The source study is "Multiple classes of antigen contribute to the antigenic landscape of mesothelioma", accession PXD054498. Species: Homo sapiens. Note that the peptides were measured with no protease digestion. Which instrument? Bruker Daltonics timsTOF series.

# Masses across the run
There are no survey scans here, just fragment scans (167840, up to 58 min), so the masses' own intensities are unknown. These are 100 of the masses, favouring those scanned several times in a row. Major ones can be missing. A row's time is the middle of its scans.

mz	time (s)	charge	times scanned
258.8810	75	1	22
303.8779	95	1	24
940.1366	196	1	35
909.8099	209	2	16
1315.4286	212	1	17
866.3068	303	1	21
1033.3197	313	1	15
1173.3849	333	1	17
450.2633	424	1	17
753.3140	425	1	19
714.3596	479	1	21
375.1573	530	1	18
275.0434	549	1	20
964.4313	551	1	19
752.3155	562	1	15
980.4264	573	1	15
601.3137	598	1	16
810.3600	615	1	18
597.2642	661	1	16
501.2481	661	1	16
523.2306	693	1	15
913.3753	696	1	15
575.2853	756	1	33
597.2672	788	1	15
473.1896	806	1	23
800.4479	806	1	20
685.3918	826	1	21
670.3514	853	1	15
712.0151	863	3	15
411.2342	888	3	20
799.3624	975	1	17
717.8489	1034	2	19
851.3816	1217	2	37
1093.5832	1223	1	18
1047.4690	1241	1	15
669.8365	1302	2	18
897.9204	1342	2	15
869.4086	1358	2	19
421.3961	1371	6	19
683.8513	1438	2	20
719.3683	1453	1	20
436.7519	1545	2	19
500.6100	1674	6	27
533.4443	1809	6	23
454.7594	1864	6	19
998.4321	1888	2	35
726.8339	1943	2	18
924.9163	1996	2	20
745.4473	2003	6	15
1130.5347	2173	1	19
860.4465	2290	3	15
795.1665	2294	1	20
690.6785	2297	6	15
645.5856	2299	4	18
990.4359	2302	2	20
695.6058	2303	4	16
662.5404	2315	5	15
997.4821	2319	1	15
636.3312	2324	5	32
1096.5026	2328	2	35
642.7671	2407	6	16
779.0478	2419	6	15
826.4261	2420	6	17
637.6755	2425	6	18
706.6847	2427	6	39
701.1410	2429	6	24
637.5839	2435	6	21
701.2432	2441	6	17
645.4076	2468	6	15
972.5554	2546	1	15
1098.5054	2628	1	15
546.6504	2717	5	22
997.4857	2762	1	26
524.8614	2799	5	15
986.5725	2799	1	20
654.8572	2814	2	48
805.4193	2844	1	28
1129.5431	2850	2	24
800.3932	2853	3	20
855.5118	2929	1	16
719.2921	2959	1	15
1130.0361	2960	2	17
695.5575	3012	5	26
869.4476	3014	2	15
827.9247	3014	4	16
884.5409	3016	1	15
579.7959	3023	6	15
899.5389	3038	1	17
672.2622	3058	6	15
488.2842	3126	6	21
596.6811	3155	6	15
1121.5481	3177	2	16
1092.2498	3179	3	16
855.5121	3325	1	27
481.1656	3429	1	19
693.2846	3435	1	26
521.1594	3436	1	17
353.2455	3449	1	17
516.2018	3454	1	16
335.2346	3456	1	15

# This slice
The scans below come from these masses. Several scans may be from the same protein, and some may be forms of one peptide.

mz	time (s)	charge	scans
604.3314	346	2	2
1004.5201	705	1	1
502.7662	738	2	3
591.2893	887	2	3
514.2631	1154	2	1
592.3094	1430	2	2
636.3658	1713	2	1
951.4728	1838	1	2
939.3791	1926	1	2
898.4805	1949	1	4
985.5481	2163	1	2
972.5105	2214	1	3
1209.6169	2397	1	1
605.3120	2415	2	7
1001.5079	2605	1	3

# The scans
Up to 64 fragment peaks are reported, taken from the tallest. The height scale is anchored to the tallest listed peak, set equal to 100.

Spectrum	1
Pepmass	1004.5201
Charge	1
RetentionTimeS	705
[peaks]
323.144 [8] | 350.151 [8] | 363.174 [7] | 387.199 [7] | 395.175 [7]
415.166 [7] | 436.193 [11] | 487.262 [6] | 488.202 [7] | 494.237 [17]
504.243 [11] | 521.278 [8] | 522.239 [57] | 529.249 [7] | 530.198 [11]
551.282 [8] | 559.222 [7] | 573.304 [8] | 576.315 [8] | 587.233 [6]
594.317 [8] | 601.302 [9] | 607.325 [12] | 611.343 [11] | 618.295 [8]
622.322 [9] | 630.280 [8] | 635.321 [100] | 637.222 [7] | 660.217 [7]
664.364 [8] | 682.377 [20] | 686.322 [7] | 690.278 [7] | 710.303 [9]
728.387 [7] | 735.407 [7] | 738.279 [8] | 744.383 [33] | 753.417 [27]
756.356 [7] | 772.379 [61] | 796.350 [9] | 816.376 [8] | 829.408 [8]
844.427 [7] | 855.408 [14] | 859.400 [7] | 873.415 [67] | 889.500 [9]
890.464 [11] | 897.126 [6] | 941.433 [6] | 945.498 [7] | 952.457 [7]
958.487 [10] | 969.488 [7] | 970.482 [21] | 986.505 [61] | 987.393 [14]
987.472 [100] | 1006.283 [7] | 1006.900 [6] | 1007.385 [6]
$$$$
Fragment annotation: b3 at 323.144 | a5 at 494.237 | b5 at 522.239 | y5-NH3 at 594.317 | a6 at 607.325 | y5 at 611.343 | b6-NH3 at 618.295 | b6 at 635.321 | y6-H2O at 664.364 | y6 at 682.377 | y7-H2O at 735.407 | a7 at 744.383 | y7 at 753.417 | b7 at 772.379 | b8-H2O at 855.408 | b8 at 873.415 | y8 at 890.464 | precursor-H2O at 986.505 | precursor-NH3 at 987.472
Best candidate: NHAAQLHTL, firm

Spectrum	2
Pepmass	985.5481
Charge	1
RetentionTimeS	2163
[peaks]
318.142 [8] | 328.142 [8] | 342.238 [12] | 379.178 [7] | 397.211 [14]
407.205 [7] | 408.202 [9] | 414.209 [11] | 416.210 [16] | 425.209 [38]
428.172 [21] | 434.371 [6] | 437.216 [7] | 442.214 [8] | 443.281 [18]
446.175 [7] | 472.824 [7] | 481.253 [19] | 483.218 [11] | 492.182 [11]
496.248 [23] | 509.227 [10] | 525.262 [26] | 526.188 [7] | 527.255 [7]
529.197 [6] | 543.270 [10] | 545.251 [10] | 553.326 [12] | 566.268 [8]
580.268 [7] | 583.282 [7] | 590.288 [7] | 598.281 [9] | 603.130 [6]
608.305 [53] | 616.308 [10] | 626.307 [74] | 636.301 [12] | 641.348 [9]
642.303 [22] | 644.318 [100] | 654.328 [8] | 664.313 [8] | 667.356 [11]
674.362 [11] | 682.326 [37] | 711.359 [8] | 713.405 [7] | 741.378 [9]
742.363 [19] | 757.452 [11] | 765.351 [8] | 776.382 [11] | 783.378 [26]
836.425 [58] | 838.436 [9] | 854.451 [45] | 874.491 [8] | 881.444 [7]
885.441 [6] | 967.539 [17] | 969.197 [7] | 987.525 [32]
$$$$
Fragment annotation: y3 at 342.238 | b4-H2O at 397.211 | internal VSQT at 416.210 | y4 at 443.281 | b5-H2O at 525.262 | b5 at 543.270 | y5-H2O at 553.326 | b6-H2O at 626.307 | y6-NH3 at 641.348 | b6 at 644.318 | b7 at 741.378 | b8 at 854.451 | precursor-H2O at 967.539
Best candidate: EVVSQTPLL, firm

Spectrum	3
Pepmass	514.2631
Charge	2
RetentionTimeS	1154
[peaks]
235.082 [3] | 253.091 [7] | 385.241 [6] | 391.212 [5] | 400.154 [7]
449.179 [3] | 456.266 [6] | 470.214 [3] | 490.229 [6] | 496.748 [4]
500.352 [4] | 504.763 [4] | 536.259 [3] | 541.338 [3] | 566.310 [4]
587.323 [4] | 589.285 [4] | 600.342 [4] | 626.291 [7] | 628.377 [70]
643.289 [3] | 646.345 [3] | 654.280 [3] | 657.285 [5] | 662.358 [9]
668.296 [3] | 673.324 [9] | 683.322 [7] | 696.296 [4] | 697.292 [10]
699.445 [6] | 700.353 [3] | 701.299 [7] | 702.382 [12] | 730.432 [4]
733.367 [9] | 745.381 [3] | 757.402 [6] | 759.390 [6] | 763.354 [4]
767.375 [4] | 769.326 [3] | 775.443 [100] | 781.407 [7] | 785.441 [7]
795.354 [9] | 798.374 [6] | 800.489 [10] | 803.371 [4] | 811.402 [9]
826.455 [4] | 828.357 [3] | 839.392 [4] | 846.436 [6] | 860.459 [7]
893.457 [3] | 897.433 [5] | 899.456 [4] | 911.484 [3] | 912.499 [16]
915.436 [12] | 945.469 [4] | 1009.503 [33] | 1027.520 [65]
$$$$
Fragment annotation: b2-H2O at 235.082 | b2 at 253.091 | y4 at 385.241 | internal FSR at 391.212 | b3 at 400.154 | y5 at 541.338 | y6 at 628.377 | b5 at 643.289 | y7 at 775.443 | b7 at 839.392 | y8 at 912.499 | precursor at 1027.520
Best candidate: DHFSRPVGL, firm

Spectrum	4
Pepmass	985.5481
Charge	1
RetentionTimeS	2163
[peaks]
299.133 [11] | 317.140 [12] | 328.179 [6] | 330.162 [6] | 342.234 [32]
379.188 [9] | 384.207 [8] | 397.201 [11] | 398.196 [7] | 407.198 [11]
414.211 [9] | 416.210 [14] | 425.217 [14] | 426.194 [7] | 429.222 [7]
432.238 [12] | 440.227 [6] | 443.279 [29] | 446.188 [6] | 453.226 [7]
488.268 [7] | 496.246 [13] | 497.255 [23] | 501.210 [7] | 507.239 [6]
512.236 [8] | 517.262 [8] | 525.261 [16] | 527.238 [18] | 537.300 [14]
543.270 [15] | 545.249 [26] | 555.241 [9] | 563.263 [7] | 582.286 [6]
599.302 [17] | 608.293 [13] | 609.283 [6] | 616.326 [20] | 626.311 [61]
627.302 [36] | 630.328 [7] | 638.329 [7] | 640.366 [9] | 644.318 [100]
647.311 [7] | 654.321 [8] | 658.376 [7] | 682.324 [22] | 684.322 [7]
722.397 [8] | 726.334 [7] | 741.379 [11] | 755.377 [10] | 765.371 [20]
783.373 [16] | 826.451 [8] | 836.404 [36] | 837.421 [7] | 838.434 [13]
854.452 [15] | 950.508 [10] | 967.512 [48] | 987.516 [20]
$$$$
The same precursor as scan 2 and at about the same time. The peaks in common include that scan's b5, b6, b7, b8, y3 and y4.
Fragment annotation: internal SQT-H2O at 299.133 | internal SQT at 317.140 | b3 at 328.179 | y3 at 342.234 | b4-H2O at 397.201 | internal VSQT at 416.210 | y4 at 443.279 | b5-H2O at 525.261 | b5 at 543.270 | a6 at 616.326 | b6-H2O at 626.311 | b6-NH3 at 627.302 | y6-H2O at 640.366 | b6 at 644.318 | y6 at 658.376 | b7 at 741.379 | a8 at 826.451 | b8-NH3 at 837.421 | b8 at 854.452
Best candidate: EVVSQTPLL, firm

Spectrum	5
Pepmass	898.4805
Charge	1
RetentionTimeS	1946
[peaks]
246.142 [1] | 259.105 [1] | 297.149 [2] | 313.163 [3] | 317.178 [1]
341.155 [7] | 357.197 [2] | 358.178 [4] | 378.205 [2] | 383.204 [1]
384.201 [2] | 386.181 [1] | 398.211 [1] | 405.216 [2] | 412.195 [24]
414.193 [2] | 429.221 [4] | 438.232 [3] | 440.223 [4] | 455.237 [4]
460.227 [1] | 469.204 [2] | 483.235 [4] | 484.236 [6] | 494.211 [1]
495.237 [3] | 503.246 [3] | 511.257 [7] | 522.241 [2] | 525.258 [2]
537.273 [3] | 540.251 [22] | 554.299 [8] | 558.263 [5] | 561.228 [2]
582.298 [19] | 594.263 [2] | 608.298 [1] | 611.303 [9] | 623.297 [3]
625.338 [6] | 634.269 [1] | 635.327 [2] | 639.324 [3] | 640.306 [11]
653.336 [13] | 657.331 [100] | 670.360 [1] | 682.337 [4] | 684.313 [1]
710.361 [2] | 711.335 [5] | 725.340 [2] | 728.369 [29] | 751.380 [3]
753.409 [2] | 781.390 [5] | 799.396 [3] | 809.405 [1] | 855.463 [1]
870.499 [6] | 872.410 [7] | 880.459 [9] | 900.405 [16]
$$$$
Fragment annotation: y2 at 246.142 | internal AAPG at 297.149 | y3 at 317.178 | internal PGW at 341.155 | b5-H2O at 378.205 | internal WAQ at 386.181 | internal APGW at 412.195 | y4 at 503.246 | internal PGWAQ at 540.251 | a6 at 554.299 | b6 at 582.298 | a7 at 625.338 | b7-H2O at 635.327 | y6-NH3 at 640.306 | b7 at 653.336 | y6 at 657.331 | y7-NH3 at 711.335 | y7 at 728.369 | b8 at 781.390 | y8 at 799.396 | precursor-H2O at 880.459
Best candidate: VAAPGWAQV, firm

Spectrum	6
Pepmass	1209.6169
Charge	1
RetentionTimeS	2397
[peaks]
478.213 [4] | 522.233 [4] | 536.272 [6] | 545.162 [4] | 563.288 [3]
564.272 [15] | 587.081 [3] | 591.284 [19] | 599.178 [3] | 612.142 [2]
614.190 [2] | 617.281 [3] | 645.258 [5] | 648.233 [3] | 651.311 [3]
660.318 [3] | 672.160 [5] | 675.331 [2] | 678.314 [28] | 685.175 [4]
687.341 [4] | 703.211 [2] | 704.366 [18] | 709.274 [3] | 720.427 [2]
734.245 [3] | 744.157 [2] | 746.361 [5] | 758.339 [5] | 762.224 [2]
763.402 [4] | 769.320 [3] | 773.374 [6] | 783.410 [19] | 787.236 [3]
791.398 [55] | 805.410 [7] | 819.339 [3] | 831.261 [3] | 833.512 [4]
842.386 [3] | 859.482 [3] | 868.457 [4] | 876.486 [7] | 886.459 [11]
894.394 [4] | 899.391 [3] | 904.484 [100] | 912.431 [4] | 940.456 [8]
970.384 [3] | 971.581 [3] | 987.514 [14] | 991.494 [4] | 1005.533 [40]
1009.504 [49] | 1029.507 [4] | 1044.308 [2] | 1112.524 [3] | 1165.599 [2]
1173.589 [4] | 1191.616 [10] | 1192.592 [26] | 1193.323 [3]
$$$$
Fragment annotation: a5 at 536.272 | b5 at 564.272 | internal PEHNL at 591.284 | b6 at 678.314 | internal PEHNLI at 704.366 | a7 at 763.402 | y6 at 783.410 | b7 at 791.398 | a8 at 876.486 | b8-H2O at 886.459 | b8 at 904.484 | b9-H2O at 987.514 | y8-H2O at 991.494 | b9 at 1005.533 | y8 at 1009.504 | precursor-H2O at 1191.616 | precursor-NH3 at 1192.592
Best candidate: SLPEHNLITW, firm

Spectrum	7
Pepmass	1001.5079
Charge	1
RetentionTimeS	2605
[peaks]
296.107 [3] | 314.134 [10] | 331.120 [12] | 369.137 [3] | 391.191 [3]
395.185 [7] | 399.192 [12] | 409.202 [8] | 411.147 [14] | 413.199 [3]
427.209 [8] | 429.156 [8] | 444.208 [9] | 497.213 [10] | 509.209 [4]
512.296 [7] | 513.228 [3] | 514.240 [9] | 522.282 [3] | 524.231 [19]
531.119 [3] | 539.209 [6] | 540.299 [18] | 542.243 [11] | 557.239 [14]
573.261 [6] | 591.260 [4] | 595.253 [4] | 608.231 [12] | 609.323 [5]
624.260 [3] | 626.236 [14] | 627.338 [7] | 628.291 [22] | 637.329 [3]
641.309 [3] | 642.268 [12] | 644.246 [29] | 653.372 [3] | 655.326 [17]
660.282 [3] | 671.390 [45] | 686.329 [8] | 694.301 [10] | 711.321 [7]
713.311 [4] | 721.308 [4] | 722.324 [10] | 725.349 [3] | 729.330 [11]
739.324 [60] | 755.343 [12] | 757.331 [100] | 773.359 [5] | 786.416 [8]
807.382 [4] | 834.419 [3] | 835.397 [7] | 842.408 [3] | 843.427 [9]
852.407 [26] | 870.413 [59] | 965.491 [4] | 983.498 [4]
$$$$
Fragment annotation: internal PES at 314.134 | b3 at 331.120 | b4-NH3 at 411.147 | internal PESL at 427.209 | internal DPES at 429.156 | b5-H2O at 539.209 | internal PESLL at 540.299 | b6-H2O at 626.236 | b6 at 644.246 | y6 at 671.390 | a7 at 729.330 | b7-H2O at 739.324 | b7 at 757.331 | y7 at 786.416 | a8 at 842.408 | b8-H2O at 852.407 | b8 at 870.413 | precursor-H2O at 983.498
Best candidate: SQDPESLLL, firm

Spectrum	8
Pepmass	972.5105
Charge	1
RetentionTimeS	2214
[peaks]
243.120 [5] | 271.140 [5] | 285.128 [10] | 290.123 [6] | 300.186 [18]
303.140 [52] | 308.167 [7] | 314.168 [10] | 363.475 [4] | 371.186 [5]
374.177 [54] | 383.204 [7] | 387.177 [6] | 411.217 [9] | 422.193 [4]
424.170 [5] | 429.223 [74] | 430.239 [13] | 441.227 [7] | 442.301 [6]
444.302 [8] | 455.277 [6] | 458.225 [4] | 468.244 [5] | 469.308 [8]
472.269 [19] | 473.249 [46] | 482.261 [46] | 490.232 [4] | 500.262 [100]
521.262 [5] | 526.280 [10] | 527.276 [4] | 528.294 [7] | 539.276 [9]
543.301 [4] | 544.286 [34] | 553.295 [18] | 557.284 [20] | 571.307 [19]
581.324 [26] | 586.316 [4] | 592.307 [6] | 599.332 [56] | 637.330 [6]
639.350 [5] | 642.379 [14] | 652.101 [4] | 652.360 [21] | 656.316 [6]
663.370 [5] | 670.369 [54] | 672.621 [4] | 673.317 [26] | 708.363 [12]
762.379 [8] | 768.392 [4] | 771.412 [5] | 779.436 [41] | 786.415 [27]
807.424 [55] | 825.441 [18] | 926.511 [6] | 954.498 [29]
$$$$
Fragment annotation: y2-H2O at 285.128 | b3 at 300.186 | y2 at 303.140 | internal VAH at 308.167 | internal IEA at 314.168 | internal EAVA at 371.186 | y3 at 374.177 | b4-H2O at 411.217 | b4 at 429.223 | a5 at 472.269 | y4 at 473.249 | b5-H2O at 482.261 | b5 at 500.262 | y5 at 544.286 | b6-H2O at 581.324 | b6 at 599.332 | a7 at 642.379 | b7-H2O at 652.360 | b7 at 670.369 | y6 at 673.317 | y7-H2O at 768.392 | a8 at 779.436 | y7 at 786.415 | b8 at 807.424 | precursor-H2O at 954.498
Best candidate: SVIEAVAHF, firm

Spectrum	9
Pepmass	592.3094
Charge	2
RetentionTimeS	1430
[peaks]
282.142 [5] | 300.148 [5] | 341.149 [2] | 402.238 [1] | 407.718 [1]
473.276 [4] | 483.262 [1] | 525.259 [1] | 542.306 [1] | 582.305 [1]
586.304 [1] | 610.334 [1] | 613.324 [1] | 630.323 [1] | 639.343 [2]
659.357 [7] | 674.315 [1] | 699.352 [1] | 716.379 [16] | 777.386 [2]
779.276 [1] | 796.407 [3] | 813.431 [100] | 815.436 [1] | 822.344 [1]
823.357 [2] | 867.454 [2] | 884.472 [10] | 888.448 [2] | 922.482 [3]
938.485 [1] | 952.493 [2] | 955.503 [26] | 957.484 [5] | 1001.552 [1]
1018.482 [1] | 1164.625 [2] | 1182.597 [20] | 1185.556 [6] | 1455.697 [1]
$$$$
Fragment annotation: b3-H2O at 282.142 | b3 at 300.148 | y3 at 402.238 | y4 at 473.276 | b6 at 525.259 | y5 at 659.357 | y6-NH3 at 699.352 | y6 at 716.379 | y7-NH3 at 796.407 | y7 at 813.431 | y8-NH3 at 867.454 | y8 at 884.472 | y9-NH3 at 938.485 | y9 at 955.503
Best candidate: EVAAPGWAQVR, firm

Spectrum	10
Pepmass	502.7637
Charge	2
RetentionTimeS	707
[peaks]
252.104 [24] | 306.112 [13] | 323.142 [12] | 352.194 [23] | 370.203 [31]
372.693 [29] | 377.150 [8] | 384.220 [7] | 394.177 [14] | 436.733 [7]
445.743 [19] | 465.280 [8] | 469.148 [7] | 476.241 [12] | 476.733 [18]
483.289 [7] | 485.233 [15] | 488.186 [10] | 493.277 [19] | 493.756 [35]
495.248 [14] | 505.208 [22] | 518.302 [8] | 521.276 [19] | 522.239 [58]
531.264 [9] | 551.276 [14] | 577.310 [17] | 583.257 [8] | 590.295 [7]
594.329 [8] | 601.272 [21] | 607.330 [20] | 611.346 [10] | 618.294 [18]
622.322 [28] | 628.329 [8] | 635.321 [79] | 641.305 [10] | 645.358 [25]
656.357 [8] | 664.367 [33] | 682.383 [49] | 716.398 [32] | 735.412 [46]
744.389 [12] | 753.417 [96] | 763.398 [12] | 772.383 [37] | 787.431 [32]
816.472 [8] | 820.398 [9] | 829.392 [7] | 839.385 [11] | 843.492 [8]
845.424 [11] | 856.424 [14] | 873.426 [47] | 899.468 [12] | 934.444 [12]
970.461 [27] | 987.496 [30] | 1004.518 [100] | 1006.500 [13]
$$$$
The same neutral mass as scan 1, in a different charge state and at about the same time. The peaks in common include scan 1's b3, b5, b6, b7, b8, y5, y6 and y7.
Fragment annotation: b2 at 252.104 | b3-NH3 at 306.112 | b3 at 323.142 | y3-H2O at 352.194 | y3 at 370.203 | b4-NH3 at 377.150 | internal AAQL at 384.220 | b4 at 394.177 | y8-H2O^2 at 436.733 | y8^2 at 445.743 | y4-H2O at 465.280 | y4 at 483.289 | precursor-H2O^2 at 493.756 | b5-NH3 at 505.208 | b5 at 522.239 | y5-NH3 at 594.329 | a6 at 607.330 | y5 at 611.346 | b6-NH3 at 618.294 | b6 at 635.321 | y6-H2O at 664.367 | y6 at 682.383 | y7-H2O at 735.412 | a7 at 744.389 | y7 at 753.417 | b7 at 772.383 | a8 at 845.424 | b8 at 873.426 | precursor at 1004.518
Best candidate: NHAAQLHTL, firm

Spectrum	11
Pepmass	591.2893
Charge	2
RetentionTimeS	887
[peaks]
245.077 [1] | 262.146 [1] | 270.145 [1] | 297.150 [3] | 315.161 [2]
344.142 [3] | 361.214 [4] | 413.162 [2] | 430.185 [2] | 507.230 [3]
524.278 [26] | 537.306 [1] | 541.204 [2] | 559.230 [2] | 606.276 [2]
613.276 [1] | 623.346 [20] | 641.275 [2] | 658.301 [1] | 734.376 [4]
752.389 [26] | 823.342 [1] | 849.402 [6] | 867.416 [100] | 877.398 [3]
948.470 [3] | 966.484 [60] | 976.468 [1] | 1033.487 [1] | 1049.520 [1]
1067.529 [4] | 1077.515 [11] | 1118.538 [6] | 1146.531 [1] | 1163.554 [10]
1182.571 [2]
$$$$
Fragment annotation: internal DE at 245.077 | y2 at 262.146 | b3-H2O at 297.150 | b3 at 315.161 | internal VDE at 344.142 | y3 at 361.214 | b4-NH3 at 413.162 | b4 at 430.185 | y4 at 524.278 | b5 at 559.230 | y5 at 623.346 | b6-NH3 at 641.275 | b6 at 658.301 | y6-H2O at 734.376 | y6 at 752.389 | y7-H2O at 849.402 | y7 at 867.416 | y8-H2O at 948.470 | y8 at 966.484 | y9-H2O at 1049.520 | y9 at 1067.529
Best candidate: NTVDEVYVSR, firm

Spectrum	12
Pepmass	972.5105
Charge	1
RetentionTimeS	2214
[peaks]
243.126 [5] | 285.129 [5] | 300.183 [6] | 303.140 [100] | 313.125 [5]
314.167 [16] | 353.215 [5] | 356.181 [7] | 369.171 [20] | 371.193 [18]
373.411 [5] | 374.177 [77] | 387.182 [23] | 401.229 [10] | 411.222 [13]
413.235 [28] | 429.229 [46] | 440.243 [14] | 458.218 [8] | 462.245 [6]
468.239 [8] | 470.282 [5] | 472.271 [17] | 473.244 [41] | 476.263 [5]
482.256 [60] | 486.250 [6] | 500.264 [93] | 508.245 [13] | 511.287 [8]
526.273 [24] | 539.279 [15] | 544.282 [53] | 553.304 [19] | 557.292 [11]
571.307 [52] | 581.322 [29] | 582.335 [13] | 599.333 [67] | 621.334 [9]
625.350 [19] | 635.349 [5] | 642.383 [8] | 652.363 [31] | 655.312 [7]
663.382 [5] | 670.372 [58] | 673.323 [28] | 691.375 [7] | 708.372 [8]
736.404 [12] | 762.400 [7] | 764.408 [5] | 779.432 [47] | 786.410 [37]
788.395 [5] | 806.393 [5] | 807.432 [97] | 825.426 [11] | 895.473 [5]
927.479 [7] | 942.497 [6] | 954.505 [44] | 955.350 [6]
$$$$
Same precursor as scan 8 and at about the same time. Recurring here: that scan's b7, b8, y2, y3, y4, y5, y6 and y7.
Fragment annotation: y2-H2O at 285.129 | b3 at 300.183 | y2 at 303.140 | internal IEA at 314.167 | internal EAVA at 371.193 | y3 at 374.177 | a4 at 401.229 | b4-H2O at 411.222 | internal VIEA at 413.235 | b4 at 429.229 | a5 at 472.271 | y4 at 473.244 | b5-H2O at 482.256 | b5 at 500.264 | y5 at 544.282 | b6-H2O at 581.322 | b6-H2O 13C at 582.335 | b6 at 599.333 | a7 at 642.383 | b7-H2O at 652.363 | y6-H2O at 655.312 | b7 at 670.372 | y6 at 673.323 | a8 at 779.432 | y7 at 786.410 | b8 at 807.432 | precursor-H2O at 954.505
Best candidate: SVIEAVAHF, firm

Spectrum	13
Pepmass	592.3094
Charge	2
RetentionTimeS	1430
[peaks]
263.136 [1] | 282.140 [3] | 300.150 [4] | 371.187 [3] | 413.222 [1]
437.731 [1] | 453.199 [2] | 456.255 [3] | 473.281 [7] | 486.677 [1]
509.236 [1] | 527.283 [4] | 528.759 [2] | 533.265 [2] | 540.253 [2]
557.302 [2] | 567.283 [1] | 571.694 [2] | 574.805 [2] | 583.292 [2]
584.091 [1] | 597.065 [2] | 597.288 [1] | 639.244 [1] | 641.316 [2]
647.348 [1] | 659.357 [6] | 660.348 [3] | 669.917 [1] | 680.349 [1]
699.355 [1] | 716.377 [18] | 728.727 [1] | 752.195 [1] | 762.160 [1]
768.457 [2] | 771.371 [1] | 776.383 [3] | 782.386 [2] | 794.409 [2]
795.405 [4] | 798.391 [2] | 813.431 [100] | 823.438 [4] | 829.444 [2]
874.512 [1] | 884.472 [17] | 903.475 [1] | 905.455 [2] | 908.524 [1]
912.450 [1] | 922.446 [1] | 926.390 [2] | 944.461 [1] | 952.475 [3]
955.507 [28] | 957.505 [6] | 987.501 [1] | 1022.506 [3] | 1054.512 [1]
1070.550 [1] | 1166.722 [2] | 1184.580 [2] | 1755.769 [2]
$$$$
The same precursor as scan 9 and at about the same time. Shared peaks include that scan's b3, y4, y5, y6, y7, y8 and y9.
Fragment annotation: b3-H2O at 282.140 | b3 at 300.150 | b4 at 371.187 | y4-NH3 at 456.255 | y4 at 473.281 | internal PGWAQ at 540.253 | y5 at 659.357 | y6-NH3 at 699.355 | y6 at 716.377 | b8 at 782.386 | y7 at 813.431 | y8 at 884.472 | y9 at 955.507
Best candidate: EVAAPGWAQVR, firm

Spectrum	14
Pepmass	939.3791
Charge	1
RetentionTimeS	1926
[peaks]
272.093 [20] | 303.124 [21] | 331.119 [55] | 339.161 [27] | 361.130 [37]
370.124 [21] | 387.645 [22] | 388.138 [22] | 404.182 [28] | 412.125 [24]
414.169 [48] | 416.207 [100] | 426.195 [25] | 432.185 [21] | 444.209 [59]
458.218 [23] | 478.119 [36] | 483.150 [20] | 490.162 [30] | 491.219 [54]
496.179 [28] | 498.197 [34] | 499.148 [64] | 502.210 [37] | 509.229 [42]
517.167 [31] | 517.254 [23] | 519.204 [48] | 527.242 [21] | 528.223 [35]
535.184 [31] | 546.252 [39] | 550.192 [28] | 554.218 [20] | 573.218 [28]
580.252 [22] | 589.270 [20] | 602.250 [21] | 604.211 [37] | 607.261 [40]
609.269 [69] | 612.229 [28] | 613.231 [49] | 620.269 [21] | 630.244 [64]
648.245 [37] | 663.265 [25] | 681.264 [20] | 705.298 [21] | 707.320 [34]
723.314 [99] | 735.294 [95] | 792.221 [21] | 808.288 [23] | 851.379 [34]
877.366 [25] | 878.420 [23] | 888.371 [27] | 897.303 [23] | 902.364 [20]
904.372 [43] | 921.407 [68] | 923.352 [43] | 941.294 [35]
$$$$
Fragment annotation: a4 at 303.124 | b4 at 331.119 | a5 at 416.207 | b5-H2O at 426.195 | b5 at 444.209 | y4 at 496.179 | b6-H2O at 527.242 | y5 at 609.269 | a7 at 620.269 | b7-H2O at 630.244 | b7 at 648.245 | y7-H2O at 705.298 | y7 at 723.314 | b8 at 735.294 | precursor-H2O at 921.407
Best candidate: SEGGITCSW, firm

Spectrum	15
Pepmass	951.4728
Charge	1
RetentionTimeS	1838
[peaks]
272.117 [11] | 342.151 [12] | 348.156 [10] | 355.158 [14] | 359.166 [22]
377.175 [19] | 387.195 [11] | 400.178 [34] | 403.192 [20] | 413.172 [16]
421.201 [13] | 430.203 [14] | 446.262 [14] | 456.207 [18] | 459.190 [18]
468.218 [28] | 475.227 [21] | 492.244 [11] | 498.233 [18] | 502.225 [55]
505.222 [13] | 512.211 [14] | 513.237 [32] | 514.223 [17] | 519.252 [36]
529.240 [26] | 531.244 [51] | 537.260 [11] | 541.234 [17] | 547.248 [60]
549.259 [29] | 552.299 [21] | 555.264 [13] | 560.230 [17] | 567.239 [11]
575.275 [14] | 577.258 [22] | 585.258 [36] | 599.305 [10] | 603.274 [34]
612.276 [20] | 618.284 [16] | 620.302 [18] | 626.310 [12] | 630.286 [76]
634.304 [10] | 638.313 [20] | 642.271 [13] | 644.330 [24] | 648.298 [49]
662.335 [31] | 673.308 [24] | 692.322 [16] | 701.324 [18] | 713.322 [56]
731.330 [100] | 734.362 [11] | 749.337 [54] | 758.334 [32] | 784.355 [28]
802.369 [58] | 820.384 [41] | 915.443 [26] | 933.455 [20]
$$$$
Fragment annotation: b3 at 272.117 | internal QFT-H2O at 359.166 | internal QFT at 377.175 | b4 at 400.178 | internal FTTA at 421.201 | a5 at 519.252 | b5-H2O at 529.240 | b5 at 547.248 | y5 at 552.299 | a6 at 620.302 | b6-H2O at 630.286 | b6 at 648.298 | y6-H2O at 662.335 | b7-H2O at 731.330 | y7-NH3 at 734.362 | b7 at 749.337 | b8-H2O at 802.369 | b8 at 820.384 | precursor-H2O at 933.455
Best candidate: AEAQFTTAL, firm

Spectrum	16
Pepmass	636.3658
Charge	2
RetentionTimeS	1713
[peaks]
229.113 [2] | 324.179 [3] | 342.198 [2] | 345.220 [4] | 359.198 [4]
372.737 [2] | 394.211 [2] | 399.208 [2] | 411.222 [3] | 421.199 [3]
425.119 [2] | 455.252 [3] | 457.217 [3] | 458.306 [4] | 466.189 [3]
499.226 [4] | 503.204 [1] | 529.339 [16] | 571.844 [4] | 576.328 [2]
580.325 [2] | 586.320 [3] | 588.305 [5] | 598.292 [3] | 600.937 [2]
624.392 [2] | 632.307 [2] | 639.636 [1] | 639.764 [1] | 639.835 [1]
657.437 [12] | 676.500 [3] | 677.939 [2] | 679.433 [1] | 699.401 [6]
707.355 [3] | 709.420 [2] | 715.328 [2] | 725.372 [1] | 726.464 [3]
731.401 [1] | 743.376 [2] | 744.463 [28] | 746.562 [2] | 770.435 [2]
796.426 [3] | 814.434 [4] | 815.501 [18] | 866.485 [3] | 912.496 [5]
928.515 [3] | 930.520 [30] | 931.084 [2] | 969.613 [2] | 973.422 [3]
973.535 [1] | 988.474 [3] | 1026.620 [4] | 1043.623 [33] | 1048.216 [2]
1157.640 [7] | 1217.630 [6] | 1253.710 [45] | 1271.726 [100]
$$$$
Fragment annotation: b2 at 229.113 | b3-H2O at 324.179 | b3 at 342.198 | y3 at 345.220 | y7^2 at 372.737 | b8-NH3^2 at 399.208 | b9-H2O^2 at 455.252 | b4 at 457.217 | y4 at 458.306 | y5 at 529.339 | y11^2 at 571.844 | y6 at 657.437 | b7-H2O at 725.372 | y7-H2O at 726.464 | b7 at 743.376 | y7 at 744.463 | b8-H2O at 796.426 | b8 at 814.434 | y8 at 815.501 | y9-H2O at 912.496 | y9 at 930.520 | y10 at 1043.623 | precursor at 1271.726
Best candidate: EVLDASKALLGR, firm

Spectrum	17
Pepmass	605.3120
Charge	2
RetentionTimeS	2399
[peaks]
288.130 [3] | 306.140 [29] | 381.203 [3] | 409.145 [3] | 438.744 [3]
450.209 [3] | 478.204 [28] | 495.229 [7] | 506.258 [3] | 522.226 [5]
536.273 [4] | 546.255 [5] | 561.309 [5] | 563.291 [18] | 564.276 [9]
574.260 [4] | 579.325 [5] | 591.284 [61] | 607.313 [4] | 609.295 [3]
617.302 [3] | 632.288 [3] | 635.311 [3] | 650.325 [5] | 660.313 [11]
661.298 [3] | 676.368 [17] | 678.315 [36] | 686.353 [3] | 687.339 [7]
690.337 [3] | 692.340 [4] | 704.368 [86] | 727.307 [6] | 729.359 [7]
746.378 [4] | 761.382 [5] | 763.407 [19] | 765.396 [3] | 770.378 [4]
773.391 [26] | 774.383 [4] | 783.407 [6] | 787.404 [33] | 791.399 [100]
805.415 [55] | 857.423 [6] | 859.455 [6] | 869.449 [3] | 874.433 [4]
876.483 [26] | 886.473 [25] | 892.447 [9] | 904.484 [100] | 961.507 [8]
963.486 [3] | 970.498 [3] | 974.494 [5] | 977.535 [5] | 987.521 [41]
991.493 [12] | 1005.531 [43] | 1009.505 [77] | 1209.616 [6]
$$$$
The same neutral mass as scan 6, in a different charge state and at about the same time. Shared peaks include that scan's b5, b6, b7, b8, b9, y6 and y8.
Fragment annotation: y2-H2O at 288.130 | y2 at 306.140 | internal PEHN at 478.204 | a5 at 536.273 | b5 at 564.276 | internal PEHNL at 591.284 | a6 at 650.325 | b6-H2O at 660.313 | b6 at 678.315 | internal PEHNLI at 704.368 | a7 at 763.407 | y6-H2O at 765.396 | b7-H2O at 773.391 | b7-H2O 13C at 774.383 | y6 at 783.407 | b7 at 791.399 | a8 at 876.483 | b8-H2O at 886.473 | b8 at 904.484 | a9 at 977.535 | b9-H2O at 987.521 | y8-H2O at 991.493 | b9 at 1005.531 | y8 at 1009.505 | precursor at 1209.616
Best candidate: SLPEHNLITW, firm

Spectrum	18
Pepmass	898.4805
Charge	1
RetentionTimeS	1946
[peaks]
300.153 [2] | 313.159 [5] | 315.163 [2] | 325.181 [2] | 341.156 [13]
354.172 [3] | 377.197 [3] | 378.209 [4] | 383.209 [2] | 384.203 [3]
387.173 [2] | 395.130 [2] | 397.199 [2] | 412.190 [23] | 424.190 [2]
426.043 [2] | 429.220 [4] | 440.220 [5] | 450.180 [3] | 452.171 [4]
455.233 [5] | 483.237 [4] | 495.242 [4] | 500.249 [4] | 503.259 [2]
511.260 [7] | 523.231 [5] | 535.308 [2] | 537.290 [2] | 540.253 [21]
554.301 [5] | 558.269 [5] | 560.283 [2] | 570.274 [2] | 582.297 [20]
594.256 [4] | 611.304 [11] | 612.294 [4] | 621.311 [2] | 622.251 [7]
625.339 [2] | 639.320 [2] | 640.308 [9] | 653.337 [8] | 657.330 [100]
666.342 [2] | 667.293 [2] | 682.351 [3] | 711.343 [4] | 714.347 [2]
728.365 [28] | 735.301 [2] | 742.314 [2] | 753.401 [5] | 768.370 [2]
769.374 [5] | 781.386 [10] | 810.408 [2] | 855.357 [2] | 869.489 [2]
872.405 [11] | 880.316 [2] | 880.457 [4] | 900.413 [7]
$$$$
The same precursor as scan 5 and at about the same time. Shared peaks include that scan's b6, b7, b8, y4, y6 and y7.
Fragment annotation: internal PGW at 341.156 | b5-H2O at 378.209 | internal APGW at 412.190 | y4 at 503.259 | internal PGWAQ at 540.253 | a6 at 554.301 | y5 at 560.283 | b6 at 582.297 | a7 at 625.339 | y6-NH3 at 640.308 | b7 at 653.337 | y6 at 657.330 | y7-NH3 at 711.343 | y7 at 728.365 | a8 at 753.401 | b8 at 781.386 | precursor-H2O at 880.457
Best candidate: VAAPGWAQV, firm

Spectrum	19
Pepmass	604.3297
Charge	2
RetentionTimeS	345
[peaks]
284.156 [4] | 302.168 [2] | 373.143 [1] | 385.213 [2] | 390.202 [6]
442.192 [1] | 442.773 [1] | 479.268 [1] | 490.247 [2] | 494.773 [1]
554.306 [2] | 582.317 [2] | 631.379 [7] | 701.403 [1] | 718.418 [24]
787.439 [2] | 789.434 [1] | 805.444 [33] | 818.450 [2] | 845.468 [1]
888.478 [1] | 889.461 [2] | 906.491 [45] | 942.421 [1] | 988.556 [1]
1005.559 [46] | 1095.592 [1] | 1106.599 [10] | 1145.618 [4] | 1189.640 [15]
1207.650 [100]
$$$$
Fragment annotation: b3-H2O at 284.156 | b3 at 302.168 | b4-H2O at 385.213 | y3 at 390.202 | b5 at 490.247 | y9-NH3^2 at 494.773 | y5 at 631.379 | y6 at 718.418 | y7-H2O at 787.439 | y7 at 805.444 | b8 at 818.450 | y8-NH3 at 889.461 | y8 at 906.491 | y9 at 1005.559 | y10 at 1106.599 | precursor at 1207.650
Best candidate: TTVTSSKISQR, firm

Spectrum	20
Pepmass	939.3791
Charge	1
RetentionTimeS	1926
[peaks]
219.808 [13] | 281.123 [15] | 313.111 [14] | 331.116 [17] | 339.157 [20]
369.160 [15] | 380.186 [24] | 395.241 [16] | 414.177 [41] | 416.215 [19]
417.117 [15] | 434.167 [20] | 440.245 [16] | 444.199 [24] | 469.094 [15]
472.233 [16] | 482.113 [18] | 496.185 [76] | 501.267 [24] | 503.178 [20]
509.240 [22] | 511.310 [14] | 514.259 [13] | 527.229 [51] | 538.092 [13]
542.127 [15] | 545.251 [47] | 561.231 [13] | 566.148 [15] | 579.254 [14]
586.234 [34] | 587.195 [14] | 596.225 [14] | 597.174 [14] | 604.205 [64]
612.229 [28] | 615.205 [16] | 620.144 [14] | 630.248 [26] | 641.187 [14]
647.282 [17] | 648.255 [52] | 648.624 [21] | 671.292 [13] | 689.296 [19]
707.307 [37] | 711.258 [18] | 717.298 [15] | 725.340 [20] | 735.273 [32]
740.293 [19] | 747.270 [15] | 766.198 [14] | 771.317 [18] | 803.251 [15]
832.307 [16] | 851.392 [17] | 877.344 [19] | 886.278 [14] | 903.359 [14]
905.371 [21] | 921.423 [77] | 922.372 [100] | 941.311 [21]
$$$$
Same precursor as scan 14 and at about the same time. Recurring here: scan 14's b4, b5, b7 and y4.
Fragment annotation: b4-H2O at 313.111 | b4 at 331.116 | b5 at 444.199 | y4 at 496.185 | b6-H2O at 527.229 | b6 at 545.251 | b7-H2O at 630.248 | b7 at 648.255 | b8-H2O at 717.298 | b8 at 735.273 | precursor-NH3 at 922.372
Best candidate: SEGGITCSW, firm

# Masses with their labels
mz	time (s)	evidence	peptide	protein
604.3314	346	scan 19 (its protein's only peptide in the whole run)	TTVTSSKISQR	PHC3 (rests on one peptide)
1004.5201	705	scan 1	NHAAQLHTL	MAU2
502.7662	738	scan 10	NHAAQLHTL	MAU2
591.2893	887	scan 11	NTVDEVYVSR	STAT2
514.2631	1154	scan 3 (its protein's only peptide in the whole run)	DHFSRPVGL	DEF8 (rests on one peptide)
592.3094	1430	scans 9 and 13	EVAAPGWAQVR	FAM20C
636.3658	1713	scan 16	EVLDASKALLGR	STAT2
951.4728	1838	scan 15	AEAQFTTAL	MAU2
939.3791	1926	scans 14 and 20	SEGGITCSW	STAT2
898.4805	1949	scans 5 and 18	VAAPGWAQV	FAM20C
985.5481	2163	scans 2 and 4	EVVSQTPLL	PHRF1
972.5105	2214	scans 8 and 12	SVIEAVAHF	UBR2
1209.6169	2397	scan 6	SLPEHNLITW	MAU2
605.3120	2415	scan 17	SLPEHNLITW	MAU2
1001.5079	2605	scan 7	SQDPESLLL	STAT2

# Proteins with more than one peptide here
- Scans 1, 6, 10, 15 and 17: 3 peptides of MAU2 chromatid cohesion factor homolog (MAU2, Q9Y6X3). These scans cover residues 376-384, 398-406 and 581-590 of its 613 residues.
- Scans 5, 9, 13 and 18: 2 peptides of Extracellular serine/threonine protein kinase FAM20C (FAM20C, Q8IXL6). These scans cover residues 54-64 of its 584 residues.
- Scans 7, 11, 14, 16 and 20: 4 peptides of Signal transducer and activator of transcription 2 (STAT2, P52630). These scans cover residues 75-83, 212-223, 606-614 and 827-836 of its 851 residues.